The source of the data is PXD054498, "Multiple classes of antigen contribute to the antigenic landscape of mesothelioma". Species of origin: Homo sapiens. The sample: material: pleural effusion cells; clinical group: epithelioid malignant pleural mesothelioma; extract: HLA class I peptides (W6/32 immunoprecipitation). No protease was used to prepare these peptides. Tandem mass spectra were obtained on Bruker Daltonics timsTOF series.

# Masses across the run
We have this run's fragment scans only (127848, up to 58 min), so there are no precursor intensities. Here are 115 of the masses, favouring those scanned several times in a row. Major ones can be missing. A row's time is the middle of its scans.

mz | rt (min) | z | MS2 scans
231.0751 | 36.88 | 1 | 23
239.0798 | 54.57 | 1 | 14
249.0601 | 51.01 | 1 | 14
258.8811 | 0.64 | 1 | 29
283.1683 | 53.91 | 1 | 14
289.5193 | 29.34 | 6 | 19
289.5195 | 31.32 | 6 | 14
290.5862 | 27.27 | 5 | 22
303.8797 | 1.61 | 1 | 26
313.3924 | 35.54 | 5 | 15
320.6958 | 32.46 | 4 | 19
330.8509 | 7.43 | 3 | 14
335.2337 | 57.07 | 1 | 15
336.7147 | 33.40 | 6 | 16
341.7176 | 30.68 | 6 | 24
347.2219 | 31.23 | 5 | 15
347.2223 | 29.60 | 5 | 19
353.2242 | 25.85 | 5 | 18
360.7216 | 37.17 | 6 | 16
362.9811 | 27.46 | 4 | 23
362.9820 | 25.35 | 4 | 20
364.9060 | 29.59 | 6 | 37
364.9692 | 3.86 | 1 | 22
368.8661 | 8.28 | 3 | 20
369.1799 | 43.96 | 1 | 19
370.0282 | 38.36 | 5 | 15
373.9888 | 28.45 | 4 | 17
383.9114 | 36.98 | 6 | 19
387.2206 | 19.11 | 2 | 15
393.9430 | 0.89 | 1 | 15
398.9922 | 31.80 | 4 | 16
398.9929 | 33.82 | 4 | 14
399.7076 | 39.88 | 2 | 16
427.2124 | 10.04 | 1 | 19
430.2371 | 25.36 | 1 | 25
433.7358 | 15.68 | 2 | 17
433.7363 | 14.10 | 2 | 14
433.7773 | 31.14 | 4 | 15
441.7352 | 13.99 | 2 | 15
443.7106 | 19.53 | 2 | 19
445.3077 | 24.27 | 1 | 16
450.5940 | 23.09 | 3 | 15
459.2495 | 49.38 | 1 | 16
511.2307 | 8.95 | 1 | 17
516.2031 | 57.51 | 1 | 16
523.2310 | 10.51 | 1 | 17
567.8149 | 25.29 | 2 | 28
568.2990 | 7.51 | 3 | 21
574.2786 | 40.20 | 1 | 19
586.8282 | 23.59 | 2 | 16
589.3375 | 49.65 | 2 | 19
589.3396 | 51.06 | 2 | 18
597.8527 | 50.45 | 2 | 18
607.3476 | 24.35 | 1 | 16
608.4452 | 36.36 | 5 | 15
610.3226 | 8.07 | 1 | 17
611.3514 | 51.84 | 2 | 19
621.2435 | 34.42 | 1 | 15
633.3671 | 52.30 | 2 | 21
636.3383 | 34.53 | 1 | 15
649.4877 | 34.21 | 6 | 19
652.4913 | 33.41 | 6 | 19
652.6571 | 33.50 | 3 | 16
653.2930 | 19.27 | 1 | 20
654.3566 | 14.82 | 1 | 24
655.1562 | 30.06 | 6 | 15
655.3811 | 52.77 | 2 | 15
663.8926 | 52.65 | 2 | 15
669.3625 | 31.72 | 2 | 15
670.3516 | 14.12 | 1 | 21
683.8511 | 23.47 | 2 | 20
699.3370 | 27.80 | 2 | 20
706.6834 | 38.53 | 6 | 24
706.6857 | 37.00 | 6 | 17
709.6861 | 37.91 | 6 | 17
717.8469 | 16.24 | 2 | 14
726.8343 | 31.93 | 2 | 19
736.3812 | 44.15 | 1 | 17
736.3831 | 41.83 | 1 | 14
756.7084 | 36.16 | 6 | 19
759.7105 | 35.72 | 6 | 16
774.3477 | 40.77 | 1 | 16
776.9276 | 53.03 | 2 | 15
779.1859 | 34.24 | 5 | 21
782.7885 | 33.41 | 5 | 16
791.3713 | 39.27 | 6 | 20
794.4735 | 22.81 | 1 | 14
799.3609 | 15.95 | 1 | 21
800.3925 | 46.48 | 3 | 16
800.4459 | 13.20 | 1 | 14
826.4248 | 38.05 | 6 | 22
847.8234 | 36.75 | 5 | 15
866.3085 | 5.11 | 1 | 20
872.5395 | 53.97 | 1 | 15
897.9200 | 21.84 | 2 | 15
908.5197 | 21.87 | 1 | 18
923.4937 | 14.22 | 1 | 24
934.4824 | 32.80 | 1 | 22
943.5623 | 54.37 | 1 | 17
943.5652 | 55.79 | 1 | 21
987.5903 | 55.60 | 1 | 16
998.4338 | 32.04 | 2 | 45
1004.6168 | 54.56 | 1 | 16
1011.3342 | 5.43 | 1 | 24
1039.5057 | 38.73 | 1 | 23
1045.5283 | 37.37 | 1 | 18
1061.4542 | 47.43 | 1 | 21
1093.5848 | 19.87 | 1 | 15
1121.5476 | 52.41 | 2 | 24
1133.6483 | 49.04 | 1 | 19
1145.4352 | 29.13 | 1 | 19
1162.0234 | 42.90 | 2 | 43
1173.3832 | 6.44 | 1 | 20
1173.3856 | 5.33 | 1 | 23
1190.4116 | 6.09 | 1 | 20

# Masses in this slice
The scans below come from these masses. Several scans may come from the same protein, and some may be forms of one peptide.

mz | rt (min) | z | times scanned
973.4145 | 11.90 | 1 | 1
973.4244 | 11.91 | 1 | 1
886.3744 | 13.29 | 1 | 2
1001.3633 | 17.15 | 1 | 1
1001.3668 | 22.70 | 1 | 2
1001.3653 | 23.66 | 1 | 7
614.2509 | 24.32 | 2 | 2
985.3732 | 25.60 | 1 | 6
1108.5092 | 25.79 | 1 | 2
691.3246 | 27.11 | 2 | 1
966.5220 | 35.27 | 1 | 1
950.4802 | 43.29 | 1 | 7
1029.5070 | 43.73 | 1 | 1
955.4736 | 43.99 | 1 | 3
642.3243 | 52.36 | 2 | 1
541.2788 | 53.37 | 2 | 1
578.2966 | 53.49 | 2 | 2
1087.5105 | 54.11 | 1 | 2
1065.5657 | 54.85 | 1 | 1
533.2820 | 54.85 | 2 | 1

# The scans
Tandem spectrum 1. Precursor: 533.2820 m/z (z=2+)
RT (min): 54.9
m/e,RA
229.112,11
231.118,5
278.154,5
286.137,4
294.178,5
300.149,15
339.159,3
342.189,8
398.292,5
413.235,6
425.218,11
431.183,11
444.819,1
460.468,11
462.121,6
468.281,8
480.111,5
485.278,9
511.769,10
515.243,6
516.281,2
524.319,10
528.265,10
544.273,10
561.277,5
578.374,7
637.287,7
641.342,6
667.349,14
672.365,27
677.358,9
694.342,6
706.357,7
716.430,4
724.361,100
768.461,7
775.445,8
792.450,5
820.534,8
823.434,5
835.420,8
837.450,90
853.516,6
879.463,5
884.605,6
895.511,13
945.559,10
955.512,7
Fragment assignments: y2 +KF (294.18) | y3 +M (425.22) | y5 +EL (667.35) | y6 +G (724.36) | y7 +L (837.45) | b2 +DL (229.11) | b3 +L (342.19) | b5 +GE (528.27) | b6 +L (641.34) | y6-H2O (706.36) | internal LGE (300.15) | internal LLGE (413.24)
Matches:
1. DLLGELMKF (prob. 99%)
Protein: Short transient receptor potential channel 4-associated protein (TRPC4AP, Q8TEL6)

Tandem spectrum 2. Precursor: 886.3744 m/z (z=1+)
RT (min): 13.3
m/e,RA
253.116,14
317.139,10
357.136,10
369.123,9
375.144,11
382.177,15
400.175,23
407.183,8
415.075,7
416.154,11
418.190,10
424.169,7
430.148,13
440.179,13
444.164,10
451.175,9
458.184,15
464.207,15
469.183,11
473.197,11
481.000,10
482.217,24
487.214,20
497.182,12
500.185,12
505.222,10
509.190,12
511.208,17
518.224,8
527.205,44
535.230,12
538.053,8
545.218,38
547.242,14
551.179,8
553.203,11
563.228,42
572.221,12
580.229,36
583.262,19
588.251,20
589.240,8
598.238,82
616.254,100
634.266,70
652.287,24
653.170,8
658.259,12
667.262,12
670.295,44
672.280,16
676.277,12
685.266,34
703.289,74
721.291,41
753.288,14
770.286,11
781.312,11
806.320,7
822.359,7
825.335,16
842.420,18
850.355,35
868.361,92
Fragment assignments: y2 +SF (253.12) | y5 +GTA (482.22) | y6 +T (583.26) | y7 +S (670.30) | b6 (563.23) | b7 +A (634.27) | b8 +S (721.29) | y4-H2O (407.18) | y5-H2O (464.21) | y7-H2O (652.29) | y8-H2O (781.31) | b5-H2O (444.16) | b6-H2O (545.22) | b7-H2O (616.25) | b8-H2O (703.29) | a6 (535.23) | prec-H2O (868.36) | internal GTAS (317.14) | internal ESTG (375.14)
Matches:
1. SESTGTASF (prob. 99%)
Protein: Short transient receptor potential channel 4-associated protein (TRPC4AP, Q8TEL6)

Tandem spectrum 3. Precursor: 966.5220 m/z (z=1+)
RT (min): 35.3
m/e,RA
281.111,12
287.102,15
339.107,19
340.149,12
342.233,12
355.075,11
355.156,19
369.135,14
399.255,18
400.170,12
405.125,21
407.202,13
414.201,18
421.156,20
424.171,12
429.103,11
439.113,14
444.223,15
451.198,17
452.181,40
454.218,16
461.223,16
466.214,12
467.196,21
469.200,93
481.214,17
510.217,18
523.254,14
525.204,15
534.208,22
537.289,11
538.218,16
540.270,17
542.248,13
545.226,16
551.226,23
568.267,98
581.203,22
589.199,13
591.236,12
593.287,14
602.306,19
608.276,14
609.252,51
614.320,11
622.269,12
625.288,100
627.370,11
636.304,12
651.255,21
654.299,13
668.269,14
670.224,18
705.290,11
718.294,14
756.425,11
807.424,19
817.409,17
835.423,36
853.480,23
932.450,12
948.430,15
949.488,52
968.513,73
Fragment assignments: y3 +PLL (342.23) | y4 +G (399.26) | y6 +EV (627.37) | b4 (469.20) | b5 +V (568.27) | b6 +G (625.29) | b8 +PL (835.42) | b8-H2O (817.41) | a5 (540.27) | a8 (807.42) | prec-NH3 (949.49) | internal PQE (355.16) | internal QEVG (414.20) | internal PQEV (454.22)
Matches:
1. NPQEVGPLL (prob. 99%)
Protein: Hypoxia-inducible factor 1-alpha inhibitor (HIF1AN, Q9NWT6)

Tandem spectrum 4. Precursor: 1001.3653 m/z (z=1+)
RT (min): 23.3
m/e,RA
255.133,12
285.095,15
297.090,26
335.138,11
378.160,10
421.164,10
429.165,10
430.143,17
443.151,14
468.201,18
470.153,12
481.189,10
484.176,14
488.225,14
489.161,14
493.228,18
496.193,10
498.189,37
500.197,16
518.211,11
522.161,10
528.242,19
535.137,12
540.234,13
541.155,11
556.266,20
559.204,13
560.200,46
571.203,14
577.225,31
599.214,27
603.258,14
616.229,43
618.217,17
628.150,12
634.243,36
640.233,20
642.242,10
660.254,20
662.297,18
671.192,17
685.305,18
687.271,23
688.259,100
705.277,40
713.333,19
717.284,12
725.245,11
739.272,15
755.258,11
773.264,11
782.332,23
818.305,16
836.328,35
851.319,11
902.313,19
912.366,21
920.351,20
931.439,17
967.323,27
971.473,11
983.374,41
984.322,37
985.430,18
Fragment assignments: y2 +MM[Oxidation] (297.09) | y5 +AGA (496.19) | y7 +DN (725.25) | b5 (577.23) | b6 +G (634.24) | b7 +A (705.28) | b8 +M (836.33) | b4-NH3 (489.16) | b5-H2O (559.20) | b5-NH3 (560.20) | b6-H2O (616.23) | b7-H2O (687.27) | b7-NH3 (688.26) | b8-H2O (818.31) | prec-H2O (983.37) | prec-NH3 (984.32)
Matches:
1. EFDNAGAMM[Oxidation] (prob. 85%)
2. EFDNAGAM[Oxidation]M (prob. 10%)
The site of the modification is ambiguous.
Protein: Serine/threonine-protein phosphatase PP1-alpha catalytic subunit (PPP1CA, P62136) (or a close relative)

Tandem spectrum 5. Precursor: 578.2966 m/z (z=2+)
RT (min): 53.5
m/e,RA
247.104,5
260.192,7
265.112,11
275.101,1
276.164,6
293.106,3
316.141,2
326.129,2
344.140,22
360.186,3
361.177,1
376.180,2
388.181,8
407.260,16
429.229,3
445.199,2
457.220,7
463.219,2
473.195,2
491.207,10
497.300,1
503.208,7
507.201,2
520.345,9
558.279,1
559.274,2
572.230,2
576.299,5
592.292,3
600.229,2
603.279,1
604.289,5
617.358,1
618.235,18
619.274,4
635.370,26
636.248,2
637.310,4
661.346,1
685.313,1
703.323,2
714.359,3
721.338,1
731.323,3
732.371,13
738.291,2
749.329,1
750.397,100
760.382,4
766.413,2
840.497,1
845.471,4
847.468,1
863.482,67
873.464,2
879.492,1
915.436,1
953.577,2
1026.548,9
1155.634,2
Fragment assignments: y2 +KL (260.19) | y3 +F (407.26) | y4 +L (520.35) | y5 +D (635.37) | y6 +D (750.40) | y7 +I (863.48) | y8 +Y (1026.55) | b2 +EY (293.11) | b5 +IDD (636.25) | b6 +L (749.33) | y5-H2O (617.36) | y7-H2O (845.47) | b2-H2O (275.10) | b3-H2O (388.18) | b4-H2O (503.21) | b5-H2O (618.24) | b6-H2O (731.32) | a2 (265.11) | a6 (721.34) | internal FK (276.16) | internal IDD (344.14) | internal DLF (376.18) | internal IDDL (457.22) | internal DDLF (491.21) | internal YIDD (507.20)
Matches:
1. EYIDDLFKL (prob. 99%)
Protein: Rap guanine nucleotide exchange factor 2 (RAPGEF2, Q9Y4G8) (or a close relative)

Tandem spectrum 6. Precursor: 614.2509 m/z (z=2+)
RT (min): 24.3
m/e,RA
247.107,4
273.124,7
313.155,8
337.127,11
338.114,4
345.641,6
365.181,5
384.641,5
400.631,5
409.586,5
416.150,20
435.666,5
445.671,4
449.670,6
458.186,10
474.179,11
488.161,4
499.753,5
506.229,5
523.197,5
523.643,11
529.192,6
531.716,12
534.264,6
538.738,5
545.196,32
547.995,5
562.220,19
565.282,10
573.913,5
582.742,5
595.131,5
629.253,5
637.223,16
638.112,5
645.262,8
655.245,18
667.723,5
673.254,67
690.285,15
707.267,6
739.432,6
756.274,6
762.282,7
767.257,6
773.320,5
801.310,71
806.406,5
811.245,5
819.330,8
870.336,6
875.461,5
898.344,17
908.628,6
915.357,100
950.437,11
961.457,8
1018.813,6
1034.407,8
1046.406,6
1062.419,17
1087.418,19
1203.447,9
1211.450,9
Fragment assignments: y2 +FF (313.16) | b3 +HYD (416.15) | b4 +E (545.20) | b5 +Q (673.25) | b5^2+ (337.13) | b6 +Q (801.31) | b7 +N (915.36) | b7^2+ (458.19) | b8 +F (1062.42) | b8^2+ (531.72) | b5-H2O (655.25) | b7-NH3 (898.34) | b7-NH3^2+ (449.67) | b8-NH3^2+ (523.20) | a5 (645.26) | a6 (773.32)
Matches:
1. HYDEQQNFF (prob. 99%)
Protein: Hypoxia-inducible factor 1-alpha inhibitor (HIF1AN, Q9NWT6)

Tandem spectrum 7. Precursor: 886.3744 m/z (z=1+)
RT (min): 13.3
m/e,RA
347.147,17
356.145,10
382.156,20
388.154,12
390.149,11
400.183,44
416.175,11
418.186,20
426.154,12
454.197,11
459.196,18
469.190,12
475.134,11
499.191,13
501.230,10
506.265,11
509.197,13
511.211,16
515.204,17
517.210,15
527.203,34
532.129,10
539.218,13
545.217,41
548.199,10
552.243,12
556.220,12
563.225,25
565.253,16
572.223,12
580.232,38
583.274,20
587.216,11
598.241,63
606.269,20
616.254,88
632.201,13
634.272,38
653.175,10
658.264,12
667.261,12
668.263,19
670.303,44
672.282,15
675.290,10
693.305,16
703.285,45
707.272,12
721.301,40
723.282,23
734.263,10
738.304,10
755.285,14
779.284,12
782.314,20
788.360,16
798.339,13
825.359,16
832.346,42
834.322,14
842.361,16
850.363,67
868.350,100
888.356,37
Same precursor as scan 2 and at about the same time. Recurring here: that scan's b6, b7, b8, y6 and y7.
Fragment assignments: y6 (583.27) | y7 +S (670.30) | b6 (563.23) | b7 +A (634.27) | b8 +S (721.30) | y6-H2O (565.25) | b6-H2O (545.22) | b7-H2O (616.25) | b8-H2O (703.29) | a7 (606.27) | a8 (693.31)
Matches:
1. SESTGTASF (prob. 99%)
Protein: Short transient receptor potential channel 4-associated protein (TRPC4AP, Q8TEL6)

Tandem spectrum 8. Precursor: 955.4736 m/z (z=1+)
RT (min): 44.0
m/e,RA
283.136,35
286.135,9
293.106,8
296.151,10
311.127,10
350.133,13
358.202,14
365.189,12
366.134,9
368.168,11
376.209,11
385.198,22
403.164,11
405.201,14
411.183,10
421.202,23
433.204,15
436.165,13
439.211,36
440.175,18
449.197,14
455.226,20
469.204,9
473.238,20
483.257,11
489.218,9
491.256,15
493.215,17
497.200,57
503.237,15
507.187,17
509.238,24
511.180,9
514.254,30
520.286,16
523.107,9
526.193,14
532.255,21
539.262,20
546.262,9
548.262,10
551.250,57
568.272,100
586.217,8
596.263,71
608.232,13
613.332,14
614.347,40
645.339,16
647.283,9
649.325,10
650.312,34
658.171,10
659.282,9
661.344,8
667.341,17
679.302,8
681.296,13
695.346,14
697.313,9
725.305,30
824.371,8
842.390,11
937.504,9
Fragment assignments: y6 (645.34) | b2 +FY (311.13) | b3 +E (440.18) | b4 +G (497.20) | b5 +V (596.26) | b6 +V (695.35) | b7 +E (824.37) | a2 (283.14) | a4 (469.20) | a5 (568.27) | a6 (667.34) | internal EGV (286.14) | internal YEG (350.13) | internal EGVV (385.20) | internal YEGV (449.20)
Matches:
1. FYEGVVEL (prob. 99%)
Protein: Nuclear pore complex protein Nup155 (NUP155, O75694)

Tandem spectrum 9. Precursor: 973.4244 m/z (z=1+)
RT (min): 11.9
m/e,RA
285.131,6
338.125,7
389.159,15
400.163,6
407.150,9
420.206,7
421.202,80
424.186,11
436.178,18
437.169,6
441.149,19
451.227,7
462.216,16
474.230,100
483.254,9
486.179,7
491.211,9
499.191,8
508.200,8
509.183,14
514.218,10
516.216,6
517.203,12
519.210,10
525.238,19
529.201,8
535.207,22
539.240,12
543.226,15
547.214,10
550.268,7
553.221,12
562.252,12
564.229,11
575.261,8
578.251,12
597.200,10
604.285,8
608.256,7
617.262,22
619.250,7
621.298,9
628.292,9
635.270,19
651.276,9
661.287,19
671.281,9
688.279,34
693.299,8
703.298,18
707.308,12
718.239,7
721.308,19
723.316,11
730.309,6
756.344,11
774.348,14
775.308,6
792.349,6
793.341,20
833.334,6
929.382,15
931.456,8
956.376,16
Fragment assignments: y4 (421.20) | y7 +SSQ (723.32) | b3 +SYS (338.13) | b5 +SQ (553.22) | b7 +PA (721.31) | b8 +A (792.35) | y6-NH3 (619.25) | b4-H2O (407.15) | b5-H2O (535.21) | b7-H2O (703.30) | b8-H2O (774.35) | b8-NH3 (775.31) | prec-NH3 (956.38)
Matches:
1. SYSSQPAAY (prob. 99%)
Protein: RNA-binding protein 14 (RBM14, Q96PK6)

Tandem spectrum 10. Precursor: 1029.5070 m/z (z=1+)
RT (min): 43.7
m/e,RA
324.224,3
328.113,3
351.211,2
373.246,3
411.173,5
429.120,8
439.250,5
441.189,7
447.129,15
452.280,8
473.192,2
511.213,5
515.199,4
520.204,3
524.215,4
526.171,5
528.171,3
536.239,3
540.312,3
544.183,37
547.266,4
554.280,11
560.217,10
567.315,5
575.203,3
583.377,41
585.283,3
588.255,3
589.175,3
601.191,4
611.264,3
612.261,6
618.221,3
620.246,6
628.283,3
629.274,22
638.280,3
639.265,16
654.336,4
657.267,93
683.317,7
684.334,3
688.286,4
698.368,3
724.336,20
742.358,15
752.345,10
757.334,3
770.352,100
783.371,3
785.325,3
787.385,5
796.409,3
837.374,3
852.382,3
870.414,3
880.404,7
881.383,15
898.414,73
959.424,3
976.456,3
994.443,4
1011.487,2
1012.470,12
Fragment assignments: y3 +LQI (373.25) | y5 +PI (583.38) | b4 (447.13) | b5 +P (544.18) | b6 +I (657.27) | b7 +L (770.35) | b8 +Q (898.41) | y7-NH3 (796.41) | b4-H2O (429.12) | b5-H2O (526.17) | b6-H2O (639.27) | b7-H2O (752.35) | b8-H2O (880.40) | b8-NH3 (881.38) | a6 (629.27) | a7 (742.36) | a8 (870.41) | prec-H2O (1011.49) | prec-NH3 (1012.47) | internal PIL (324.22) | internal DDP (328.11) | internal DPIL (439.25) | internal DDPI (441.19) | internal PILQ (452.28)
Matches:
1. SEDDPILQI (prob. 99%)
Protein: Nuclear pore complex protein Nup155 (NUP155, O75694)

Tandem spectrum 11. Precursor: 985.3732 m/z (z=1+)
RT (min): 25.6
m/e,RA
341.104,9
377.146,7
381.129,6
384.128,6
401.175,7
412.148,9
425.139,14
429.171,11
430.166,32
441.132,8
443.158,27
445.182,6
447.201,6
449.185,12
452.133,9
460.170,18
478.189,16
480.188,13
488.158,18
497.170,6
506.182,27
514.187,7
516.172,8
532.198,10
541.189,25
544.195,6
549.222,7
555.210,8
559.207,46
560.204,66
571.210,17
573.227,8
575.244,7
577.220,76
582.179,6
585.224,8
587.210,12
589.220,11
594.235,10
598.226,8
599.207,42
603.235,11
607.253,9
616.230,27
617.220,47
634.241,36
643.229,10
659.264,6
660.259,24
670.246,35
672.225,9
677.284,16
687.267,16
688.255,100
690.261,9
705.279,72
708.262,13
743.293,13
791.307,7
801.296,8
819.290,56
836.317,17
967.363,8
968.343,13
Compared with scan 4, the neutral mass is about 15.99 Da lighter. Recurring here: scan 4's b5, b6, b7 and b8.
Fragment assignments: y5 (480.19) | y6 +N (594.24) | b4 (506.18) | b5 +A (577.22) | b6 +G (634.24) | b7 +A (705.28) | b8 +M (836.32) | b5-H2O (559.21) | b6-H2O (616.23) | b6-NH3 (617.22) | b7-H2O (687.27) | b7-NH3 (688.26) | b8-NH3 (819.29) | a4 (478.19) | a5 (549.22) | a7 (677.28) | prec-H2O (967.36) | prec-NH3 (968.34) | internal FDN (377.15)
Matches:
1. EFDNAGAMM (prob. 99%)
Protein: Serine/threonine-protein phosphatase PP1-alpha catalytic subunit (PPP1CA, P62136) (or a close relative)

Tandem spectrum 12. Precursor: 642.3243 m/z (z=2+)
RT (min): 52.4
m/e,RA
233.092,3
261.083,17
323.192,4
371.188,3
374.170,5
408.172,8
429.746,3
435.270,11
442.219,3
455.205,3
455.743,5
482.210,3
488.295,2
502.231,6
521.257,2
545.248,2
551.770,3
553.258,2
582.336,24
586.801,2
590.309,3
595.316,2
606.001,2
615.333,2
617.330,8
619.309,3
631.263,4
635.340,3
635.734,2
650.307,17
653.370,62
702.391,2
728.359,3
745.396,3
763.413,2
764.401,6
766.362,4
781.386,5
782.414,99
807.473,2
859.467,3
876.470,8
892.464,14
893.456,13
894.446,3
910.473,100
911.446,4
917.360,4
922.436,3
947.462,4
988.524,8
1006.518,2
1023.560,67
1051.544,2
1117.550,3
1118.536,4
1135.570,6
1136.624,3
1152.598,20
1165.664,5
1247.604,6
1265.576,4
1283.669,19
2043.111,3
Fragment assignments: y3 +LRF (435.27) | y4 +F (582.34) | y5 +A (653.37) | y6 +E (782.41) | y7 +Q (910.47) | y7^2+ (455.74) | y8 +I (1023.56) | y9 +E (1152.60) | b2 +ME (261.08) | b3 +I (374.17) | b4 +Q (502.23) | b5 +E (631.26) | b9 (1118.54) | y6-H2O (764.40) | y7-H2O (892.46) | y7-NH3 (893.46) | y8-NH3 (1006.52) | y9-NH3 (1135.57) | a2 (233.09) | internal EIQ (371.19) | internal AFLR (488.30) | y7-NH3 isotope (894.45)
Matches:
1. MEIQEAFLRF (prob. 99%)
Protein: DENN domain-containing protein 4C (DENND4C, Q5VZ89)

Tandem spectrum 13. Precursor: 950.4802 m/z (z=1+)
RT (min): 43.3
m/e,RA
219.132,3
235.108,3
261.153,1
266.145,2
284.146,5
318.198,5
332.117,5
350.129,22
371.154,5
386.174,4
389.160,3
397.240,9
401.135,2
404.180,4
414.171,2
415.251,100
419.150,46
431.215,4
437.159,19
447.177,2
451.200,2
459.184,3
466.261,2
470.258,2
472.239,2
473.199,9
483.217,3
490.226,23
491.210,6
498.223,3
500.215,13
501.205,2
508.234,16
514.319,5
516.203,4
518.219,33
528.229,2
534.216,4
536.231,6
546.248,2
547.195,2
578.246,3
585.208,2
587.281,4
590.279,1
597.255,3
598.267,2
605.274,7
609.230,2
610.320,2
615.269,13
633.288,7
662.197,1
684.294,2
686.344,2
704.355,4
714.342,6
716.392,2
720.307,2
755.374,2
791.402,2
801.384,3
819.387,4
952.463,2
Fragment assignments: y2 +SL (219.13) | y3 +V (318.20) | y4 +P (415.25) | y5 +V (514.32) | y7 +DS (716.39) | b2 +SF (235.11) | b3 +D (350.13) | b4 +S (437.16) | b5 +V (536.23) | b6 +P (633.29) | b8 +VS (819.39) | y4-H2O (397.24) | b4-H2O (419.15) | b5-H2O (518.22) | b6-H2O (615.27) | b7-H2O (714.34) | b8-H2O (801.38) | a5 (508.23)
Matches:
1. SFDSVPVSL (prob. 99%)
Protein: Rap guanine nucleotide exchange factor 2 (RAPGEF2, Q9Y4G8)

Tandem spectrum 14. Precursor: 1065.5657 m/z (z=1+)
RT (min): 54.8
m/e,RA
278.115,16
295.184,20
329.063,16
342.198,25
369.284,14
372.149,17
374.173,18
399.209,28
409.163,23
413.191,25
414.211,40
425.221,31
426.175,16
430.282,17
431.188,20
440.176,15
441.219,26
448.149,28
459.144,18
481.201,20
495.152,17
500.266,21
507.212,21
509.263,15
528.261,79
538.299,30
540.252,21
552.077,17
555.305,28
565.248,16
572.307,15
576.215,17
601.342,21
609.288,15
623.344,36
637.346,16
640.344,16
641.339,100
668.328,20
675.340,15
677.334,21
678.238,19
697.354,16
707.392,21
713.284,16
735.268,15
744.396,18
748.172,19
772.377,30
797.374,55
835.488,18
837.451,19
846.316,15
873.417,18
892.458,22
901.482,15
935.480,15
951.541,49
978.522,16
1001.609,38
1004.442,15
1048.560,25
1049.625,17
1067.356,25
Same neutral mass as scan 1, in a different charge state and at about the same time. The peaks in common include scan 1's b3, b5, b6, y3 and y7.
Fragment assignments: y3 +MKF (425.22) | y4 +L (538.30) | y7 +LGE (837.45) | b3 +DLL (342.20) | b4 +G (399.21) | b5 +E (528.26) | b6 +L (641.34) | b7 +M (772.38) | b6-H2O (623.34) | a5 (500.27) | a7 (744.40) | prec-NH3 (1048.56) | internal ELM (374.17) | internal GELM (431.19)
Matches:
1. DLLGELMKF (prob. 99%)
Protein: Short transient receptor potential channel 4-associated protein (TRPC4AP, Q8TEL6)

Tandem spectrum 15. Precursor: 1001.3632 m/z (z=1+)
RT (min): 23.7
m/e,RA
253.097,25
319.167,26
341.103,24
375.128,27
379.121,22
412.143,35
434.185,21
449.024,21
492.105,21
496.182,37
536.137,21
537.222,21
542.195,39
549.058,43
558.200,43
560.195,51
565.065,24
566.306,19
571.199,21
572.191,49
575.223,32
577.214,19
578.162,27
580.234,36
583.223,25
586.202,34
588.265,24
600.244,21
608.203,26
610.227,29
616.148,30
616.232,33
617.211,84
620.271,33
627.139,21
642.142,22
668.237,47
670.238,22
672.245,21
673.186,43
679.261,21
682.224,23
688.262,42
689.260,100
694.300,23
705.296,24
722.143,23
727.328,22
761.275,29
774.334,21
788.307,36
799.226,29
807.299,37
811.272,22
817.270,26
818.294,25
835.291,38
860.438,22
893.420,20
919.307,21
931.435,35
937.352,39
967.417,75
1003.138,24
Compared with scan 11, this peptide measures about 15.99 Da heavier. Recurring here: scan 11's b5 and b7. Moved by the same mass: scan 11's y5 to 496.18, y6 to 610.23.
Fragment assignments: y5 (496.18) | y6 +N (610.23) | b5 (577.21) | b7 +GA (705.30) | b5-NH3 (560.20) | b6-H2O (616.23) | b6-NH3 (617.21) | b7-NH3 (688.26) | b8-H2O (818.29)
Matches:
1. EFDNAGAMM[Oxidation] (prob. 85%)
2. EFDNAGAM[Oxidation]M (prob. 15%)
The site of the modification is ambiguous.
Protein: Serine/threonine-protein phosphatase PP1-alpha catalytic subunit (PPP1CA, P62136) (or a close relative)

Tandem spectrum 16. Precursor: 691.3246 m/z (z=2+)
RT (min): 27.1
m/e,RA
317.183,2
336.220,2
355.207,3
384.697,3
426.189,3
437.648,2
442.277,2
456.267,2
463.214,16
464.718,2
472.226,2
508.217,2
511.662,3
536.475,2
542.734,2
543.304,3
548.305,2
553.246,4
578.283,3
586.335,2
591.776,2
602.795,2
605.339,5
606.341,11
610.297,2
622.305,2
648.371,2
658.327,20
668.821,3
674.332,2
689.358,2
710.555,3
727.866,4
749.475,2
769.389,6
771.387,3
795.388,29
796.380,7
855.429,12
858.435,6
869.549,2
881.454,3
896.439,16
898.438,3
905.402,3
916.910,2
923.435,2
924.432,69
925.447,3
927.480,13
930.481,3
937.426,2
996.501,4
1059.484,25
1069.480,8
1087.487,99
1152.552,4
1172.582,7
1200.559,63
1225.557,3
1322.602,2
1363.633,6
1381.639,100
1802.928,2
Fragment assignments: y9 (1225.56) | b3 +RWI (456.27) | b4 +S (543.30) | b5 +D (658.33) | b6 +H (795.39) | b7 +E (924.43) | b8 +Y (1087.49) | b9 +L (1200.56) | b8-H2O (1069.48) | b9-H2O^2+ (591.78) | a7 (896.44) | a8 (1059.48) | a9 (1172.58) | prec (1381.64) | b6 isotope (796.38) | b7 isotope (925.45)
Matches:
1. RWISDHEYLY (prob. 99%)
Protein: Dipeptidyl peptidase 4 (DPP4, P27487)

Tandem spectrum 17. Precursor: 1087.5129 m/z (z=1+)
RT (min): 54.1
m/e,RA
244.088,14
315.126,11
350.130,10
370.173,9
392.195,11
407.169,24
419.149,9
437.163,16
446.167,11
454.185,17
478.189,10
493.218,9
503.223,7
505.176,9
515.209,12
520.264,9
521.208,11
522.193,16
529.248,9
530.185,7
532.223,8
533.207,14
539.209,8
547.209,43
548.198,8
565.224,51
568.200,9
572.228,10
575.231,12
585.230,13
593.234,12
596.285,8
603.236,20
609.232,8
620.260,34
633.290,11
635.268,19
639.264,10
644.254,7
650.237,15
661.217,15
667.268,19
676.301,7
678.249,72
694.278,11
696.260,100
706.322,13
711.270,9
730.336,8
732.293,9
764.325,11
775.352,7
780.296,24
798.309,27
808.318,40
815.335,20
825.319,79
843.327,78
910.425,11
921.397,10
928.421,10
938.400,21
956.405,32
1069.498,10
Fragment assignments: b4 (437.16) | b5 +Q (565.22) | b6 +M (696.26) | b7 +F (843.33) | b8 +L (956.41) | b4-H2O (419.15) | b5-H2O (547.21) | b5-NH3 (548.20) | b6-H2O (678.25) | b7-H2O (825.32) | b8-H2O (938.40) | a7 (815.34) | a8 (928.42) | prec-H2O (1069.50) | internal DQ (244.09) | internal ADQ (315.13) | internal YAD (350.13) | internal MFL (392.20) | internal QMF (407.17) | internal ADQM (446.17) | internal YADQ (478.19) | internal DQMF (522.19)
Matches:
1. SYADQMFLL (prob. 99%)
Protein: Short transient receptor potential channel 4-associated protein (TRPC4AP, Q8TEL6)

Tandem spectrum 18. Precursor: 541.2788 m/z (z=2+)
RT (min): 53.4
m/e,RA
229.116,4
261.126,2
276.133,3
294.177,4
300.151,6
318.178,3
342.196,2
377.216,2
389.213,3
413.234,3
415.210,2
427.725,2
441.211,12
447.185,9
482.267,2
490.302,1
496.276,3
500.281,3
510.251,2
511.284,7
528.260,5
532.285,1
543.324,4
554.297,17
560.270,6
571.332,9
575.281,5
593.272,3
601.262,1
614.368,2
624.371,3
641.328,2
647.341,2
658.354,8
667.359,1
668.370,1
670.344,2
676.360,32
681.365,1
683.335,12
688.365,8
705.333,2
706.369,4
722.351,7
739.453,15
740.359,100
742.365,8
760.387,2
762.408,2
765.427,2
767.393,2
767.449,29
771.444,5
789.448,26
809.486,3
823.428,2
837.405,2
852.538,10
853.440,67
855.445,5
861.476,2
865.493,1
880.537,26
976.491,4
Against scan 14, the neutral mass is about 15.98 Da heavier. Recurring here: that scan's b3 and b5. Moved by the same mass: that scan's y3 to 441.21, y4 to 554.30, y7 to 853.44.
Fragment assignments: y2 +KF (294.18) | y3 +M[Oxidation] (441.21) | y4 +L (554.30) | y5 +E (683.34) | y6 +G (740.36) | y7 +L (853.44) | b2 +DL (229.12) | b3 +L (342.20) | b5 +GE (528.26) | y3-CH4SO (377.22) | y4-CH4SO (490.30) | y6-CH4SO (676.36) | y6-H2O (722.35) | y7-CH4SO (789.45) | b5-H2O (510.25) | internal LM[Oxidation] (261.13) | internal M[Oxidation]K (276.13) | internal LGE (300.15) | internal LM[Oxidation]K (389.21) | internal LLGE (413.23) | internal GELM[Oxidation] (447.19)
Matches:
1. DLLGELM[Oxidation]KF (prob. 99%)
Protein: Short transient receptor potential channel 4-associated protein (TRPC4AP, Q8TEL6)

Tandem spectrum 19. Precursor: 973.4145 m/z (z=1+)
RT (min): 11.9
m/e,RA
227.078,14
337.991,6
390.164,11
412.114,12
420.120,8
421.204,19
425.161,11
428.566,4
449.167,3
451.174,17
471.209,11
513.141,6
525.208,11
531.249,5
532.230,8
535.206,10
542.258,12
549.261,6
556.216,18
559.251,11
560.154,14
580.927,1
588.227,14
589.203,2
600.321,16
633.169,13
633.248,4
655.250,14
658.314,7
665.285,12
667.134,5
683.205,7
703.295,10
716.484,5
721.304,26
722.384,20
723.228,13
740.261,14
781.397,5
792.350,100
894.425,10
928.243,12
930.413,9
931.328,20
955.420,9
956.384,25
The same precursor as scan 9 and at about the same time. Recurring here: that scan's b7, b8 and y4.
Fragment assignments: y4 (421.20) | y5 +Q (549.26) | b4 (425.16) | b7 +QPA (721.30) | b8 +A (792.35) | y5-NH3 (532.23) | b5-H2O (535.21) | b6-NH3 (633.25) | b7-H2O (703.30) | prec-H2O (955.42) | prec-NH3 (956.38)
Matches:
1. SYSSQPAAY (prob. 99%)
Protein: RNA-binding protein 14 (RBM14, Q96PK6)

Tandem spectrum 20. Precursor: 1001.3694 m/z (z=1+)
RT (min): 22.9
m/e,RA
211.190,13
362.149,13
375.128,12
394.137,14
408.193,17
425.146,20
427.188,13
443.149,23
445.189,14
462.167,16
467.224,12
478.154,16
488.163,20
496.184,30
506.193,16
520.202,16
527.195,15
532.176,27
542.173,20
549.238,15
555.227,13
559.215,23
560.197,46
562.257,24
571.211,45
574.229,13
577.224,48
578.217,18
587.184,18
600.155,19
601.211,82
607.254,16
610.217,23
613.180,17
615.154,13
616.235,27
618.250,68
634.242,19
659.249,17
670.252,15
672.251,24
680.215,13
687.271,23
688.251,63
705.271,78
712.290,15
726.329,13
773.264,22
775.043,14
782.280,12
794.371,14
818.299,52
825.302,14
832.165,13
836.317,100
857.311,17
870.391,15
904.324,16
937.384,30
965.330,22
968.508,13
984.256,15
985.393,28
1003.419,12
Same precursor as scan 4 and at about the same time. The peaks in common include that scan's b5, b6, b7, b8 and y5.
Fragment assignments: y4 (425.15) | y5 +A (496.18) | y6 +N (610.22) | b4 (506.19) | b5 +A (577.22) | b6 +G (634.24) | b7 +A (705.27) | b8 +M (836.32) | b4-H2O (488.16) | b5-H2O (559.22) | b5-NH3 (560.20) | b6-H2O (616.24) | b7-H2O (687.27) | b7-NH3 (688.25) | b8-H2O (818.30)
Matches:
1. EFDNAGAMM[Oxidation] (prob. 90%)
2. EFDNAGAM[Oxidation]M (prob. 10%)
The site of the modification is ambiguous.
Protein: Serine/threonine-protein phosphatase PP1-alpha catalytic subunit (PPP1CA, P62136) (or a close relative)

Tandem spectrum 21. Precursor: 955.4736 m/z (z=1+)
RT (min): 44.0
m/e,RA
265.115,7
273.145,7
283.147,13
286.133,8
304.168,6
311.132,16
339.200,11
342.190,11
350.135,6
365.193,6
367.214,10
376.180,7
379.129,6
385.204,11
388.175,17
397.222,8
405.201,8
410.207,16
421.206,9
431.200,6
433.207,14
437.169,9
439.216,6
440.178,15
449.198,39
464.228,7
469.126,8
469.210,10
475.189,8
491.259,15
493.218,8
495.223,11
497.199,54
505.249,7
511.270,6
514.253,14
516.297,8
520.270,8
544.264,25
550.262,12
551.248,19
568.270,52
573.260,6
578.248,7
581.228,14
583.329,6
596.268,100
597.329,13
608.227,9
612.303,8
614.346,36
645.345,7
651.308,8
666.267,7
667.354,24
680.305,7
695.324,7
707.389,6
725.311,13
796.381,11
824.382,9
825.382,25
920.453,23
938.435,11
Same precursor as scan 8 and at about the same time. Recurring here: that scan's b2, b3, b4, b5, b7 and y6.
Fragment assignments: y5 (516.30) | y6 +E (645.35) | b2 +FY (311.13) | b3 +E (440.18) | b4 +G (497.20) | b5 +V (596.27) | b6 +V (695.32) | b7 +E (824.38) | b5-H2O (578.25) | a2 (283.15) | a4 (469.21) | a5 (568.27) | a7 (796.38) | prec-NH3 (938.44) | internal EGV (286.13) | internal YEG (350.14) | internal EGVV (385.20) | internal YEGV (449.20)
Matches:
1. FYEGVVEL (prob. 99%)
Protein: Nuclear pore complex protein Nup155 (NUP155, O75694)

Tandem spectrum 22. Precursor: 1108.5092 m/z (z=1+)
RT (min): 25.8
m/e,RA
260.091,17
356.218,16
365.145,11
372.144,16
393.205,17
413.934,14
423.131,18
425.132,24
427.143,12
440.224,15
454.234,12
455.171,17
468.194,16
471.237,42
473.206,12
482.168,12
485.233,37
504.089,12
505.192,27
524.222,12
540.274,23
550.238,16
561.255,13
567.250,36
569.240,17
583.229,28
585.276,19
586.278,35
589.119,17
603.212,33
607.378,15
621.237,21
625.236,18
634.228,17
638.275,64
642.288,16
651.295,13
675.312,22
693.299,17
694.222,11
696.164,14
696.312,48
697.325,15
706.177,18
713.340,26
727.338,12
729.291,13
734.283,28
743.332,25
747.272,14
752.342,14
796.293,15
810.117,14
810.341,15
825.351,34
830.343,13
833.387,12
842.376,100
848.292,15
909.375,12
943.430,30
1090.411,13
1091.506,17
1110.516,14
Fragment assignments: y4 (524.22) | y5 +N (638.28) | b4 (471.24) | b5 +N (585.28) | b6 +Q (713.34) | b7 +E (842.38) | b8 +T (943.43) | y5-NH3 (621.24) | y7-NH3 (833.39) | b5-H2O (567.25) | b6-NH3 (696.31) | b7-NH3 (825.35) | prec-NH3 (1091.51) | internal NQE (372.14) | internal INQE (485.23) | b6-NH3 isotope (697.33)
Matches:
1. EEVINQETF (prob. 85%)
2. EVLENQETF (prob. 15%)
More than one peptide fits the precursor and some of the fragments.
Protein: Rap guanine nucleotide exchange factor 2 (RAPGEF2, Q9Y4G8)

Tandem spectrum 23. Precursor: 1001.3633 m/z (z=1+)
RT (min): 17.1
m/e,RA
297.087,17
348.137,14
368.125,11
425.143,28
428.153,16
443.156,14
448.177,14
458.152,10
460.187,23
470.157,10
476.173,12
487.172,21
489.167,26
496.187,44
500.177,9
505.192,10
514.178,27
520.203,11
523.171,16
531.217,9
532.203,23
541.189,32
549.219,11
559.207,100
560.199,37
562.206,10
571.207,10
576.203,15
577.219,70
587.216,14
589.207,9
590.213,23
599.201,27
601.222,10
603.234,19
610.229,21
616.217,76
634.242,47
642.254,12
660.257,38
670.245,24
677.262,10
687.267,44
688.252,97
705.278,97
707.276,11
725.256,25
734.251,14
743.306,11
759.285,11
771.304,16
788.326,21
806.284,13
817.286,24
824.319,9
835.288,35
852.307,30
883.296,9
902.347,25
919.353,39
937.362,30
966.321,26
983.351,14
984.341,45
The same precursor as scan 15, but 7 min earlier. A modification may sit on another residue here, which would move the fragments between the two sites. The peaks in common include that scan's b5, y5 and y6.
Fragment assignments: y2 +M[Oxidation]M (297.09) | y3 +A (368.13) | y4 +G (425.14) | y5 +A (496.19) | y6 +N (610.23) | y7 +D (725.26) | b5 (577.22) | b6 +G (634.24) | b7 +A (705.28) | b8 +M[Oxidation] (852.31) | b4-NH3 (489.17) | b5-H2O (559.21) | b5-NH3 (560.20) | b6-H2O (616.22) | b7-H2O (687.27) | b7-NH3 (688.25) | b8-NH3 (835.29) | a5 (549.22) | a8 (824.32) | prec-CH4SO (937.36) | prec-H2O (983.35) | prec-NH3 (984.34) | internal FDNA (448.18)
Matches:
1. EFDNAGAM[Oxidation]M (prob. 75%)
2. EFDNAGAMM[Oxidation] (prob. 25%)
The site of the modification is ambiguous.
Protein: Serine/threonine-protein phosphatase PP1-alpha catalytic subunit (PPP1CA, P62136) (or a close relative)

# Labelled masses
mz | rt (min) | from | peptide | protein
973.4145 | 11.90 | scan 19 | SYSSQPAAY | RBM14
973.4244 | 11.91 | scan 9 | SYSSQPAAY | RBM14
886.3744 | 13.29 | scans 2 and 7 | SESTGTASF | TRPC4AP
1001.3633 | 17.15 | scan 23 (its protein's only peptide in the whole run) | EFDNAGAM[Oxidation]M (site uncertain) | PPP1CA (or a close relative) (rests on one peptide)
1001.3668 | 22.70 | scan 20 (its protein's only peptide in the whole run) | EFDNAGAMM[Oxidation] (site uncertain) | PPP1CA (or a close relative) (rests on one peptide)
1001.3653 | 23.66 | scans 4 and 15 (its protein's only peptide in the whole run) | EFDNAGAMM[Oxidation] (site uncertain) | PPP1CA (or a close relative) (rests on one peptide)
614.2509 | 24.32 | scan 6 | HYDEQQNFF | HIF1AN
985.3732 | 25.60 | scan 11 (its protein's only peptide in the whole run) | EFDNAGAMM | PPP1CA (or a close relative) (rests on one peptide)
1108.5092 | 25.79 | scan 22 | EEVINQETF | RAPGEF2
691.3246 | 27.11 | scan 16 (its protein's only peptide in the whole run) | RWISDHEYLY | DPP4 (rests on one peptide)
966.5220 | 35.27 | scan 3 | NPQEVGPLL | HIF1AN
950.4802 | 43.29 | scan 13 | SFDSVPVSL | RAPGEF2
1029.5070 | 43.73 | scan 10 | SEDDPILQI | NUP155
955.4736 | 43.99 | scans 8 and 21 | FYEGVVEL | NUP155
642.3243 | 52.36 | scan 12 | MEIQEAFLRF | DENND4C
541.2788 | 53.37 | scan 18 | DLLGELM[Oxidation]KF | TRPC4AP
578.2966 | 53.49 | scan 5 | EYIDDLFKL | RAPGEF2 (or a close relative)
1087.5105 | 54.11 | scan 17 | SYADQMFLL | TRPC4AP
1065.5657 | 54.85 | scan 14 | DLLGELMKF | TRPC4AP
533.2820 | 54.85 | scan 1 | DLLGELMKF | TRPC4AP

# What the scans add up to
- Scans 1, 2, 7, 14, 17 and 18: 3 peptides of Short transient receptor potential channel 4-associated protein (TRPC4AP, Q8TEL6). These scans cover residues 310-318, 548-556 and 584-592 of its 797 residues.
- Scans 3 and 6: 2 peptides of Hypoxia-inducible factor 1-alpha inhibitor (HIF1AN, Q9NWT6). These scans cover residues 199-207 and 332-340 of its 349 residues.
- Scans 5, 13 and 22: 3 peptides of Rap guanine nucleotide exchange factor 2 (RAPGEF2, Q9Y4G8). These scans cover residues 740-748, 761-769 and 1159-1167 of its 1499 residues. 1 of the peptides could also come from a close relative.
- Scans 8, 10 and 21: 2 peptides of Nuclear pore complex protein Nup155 (NUP155, O75694). These scans cover residues 274-282 and 925-932 of its 1391 residues.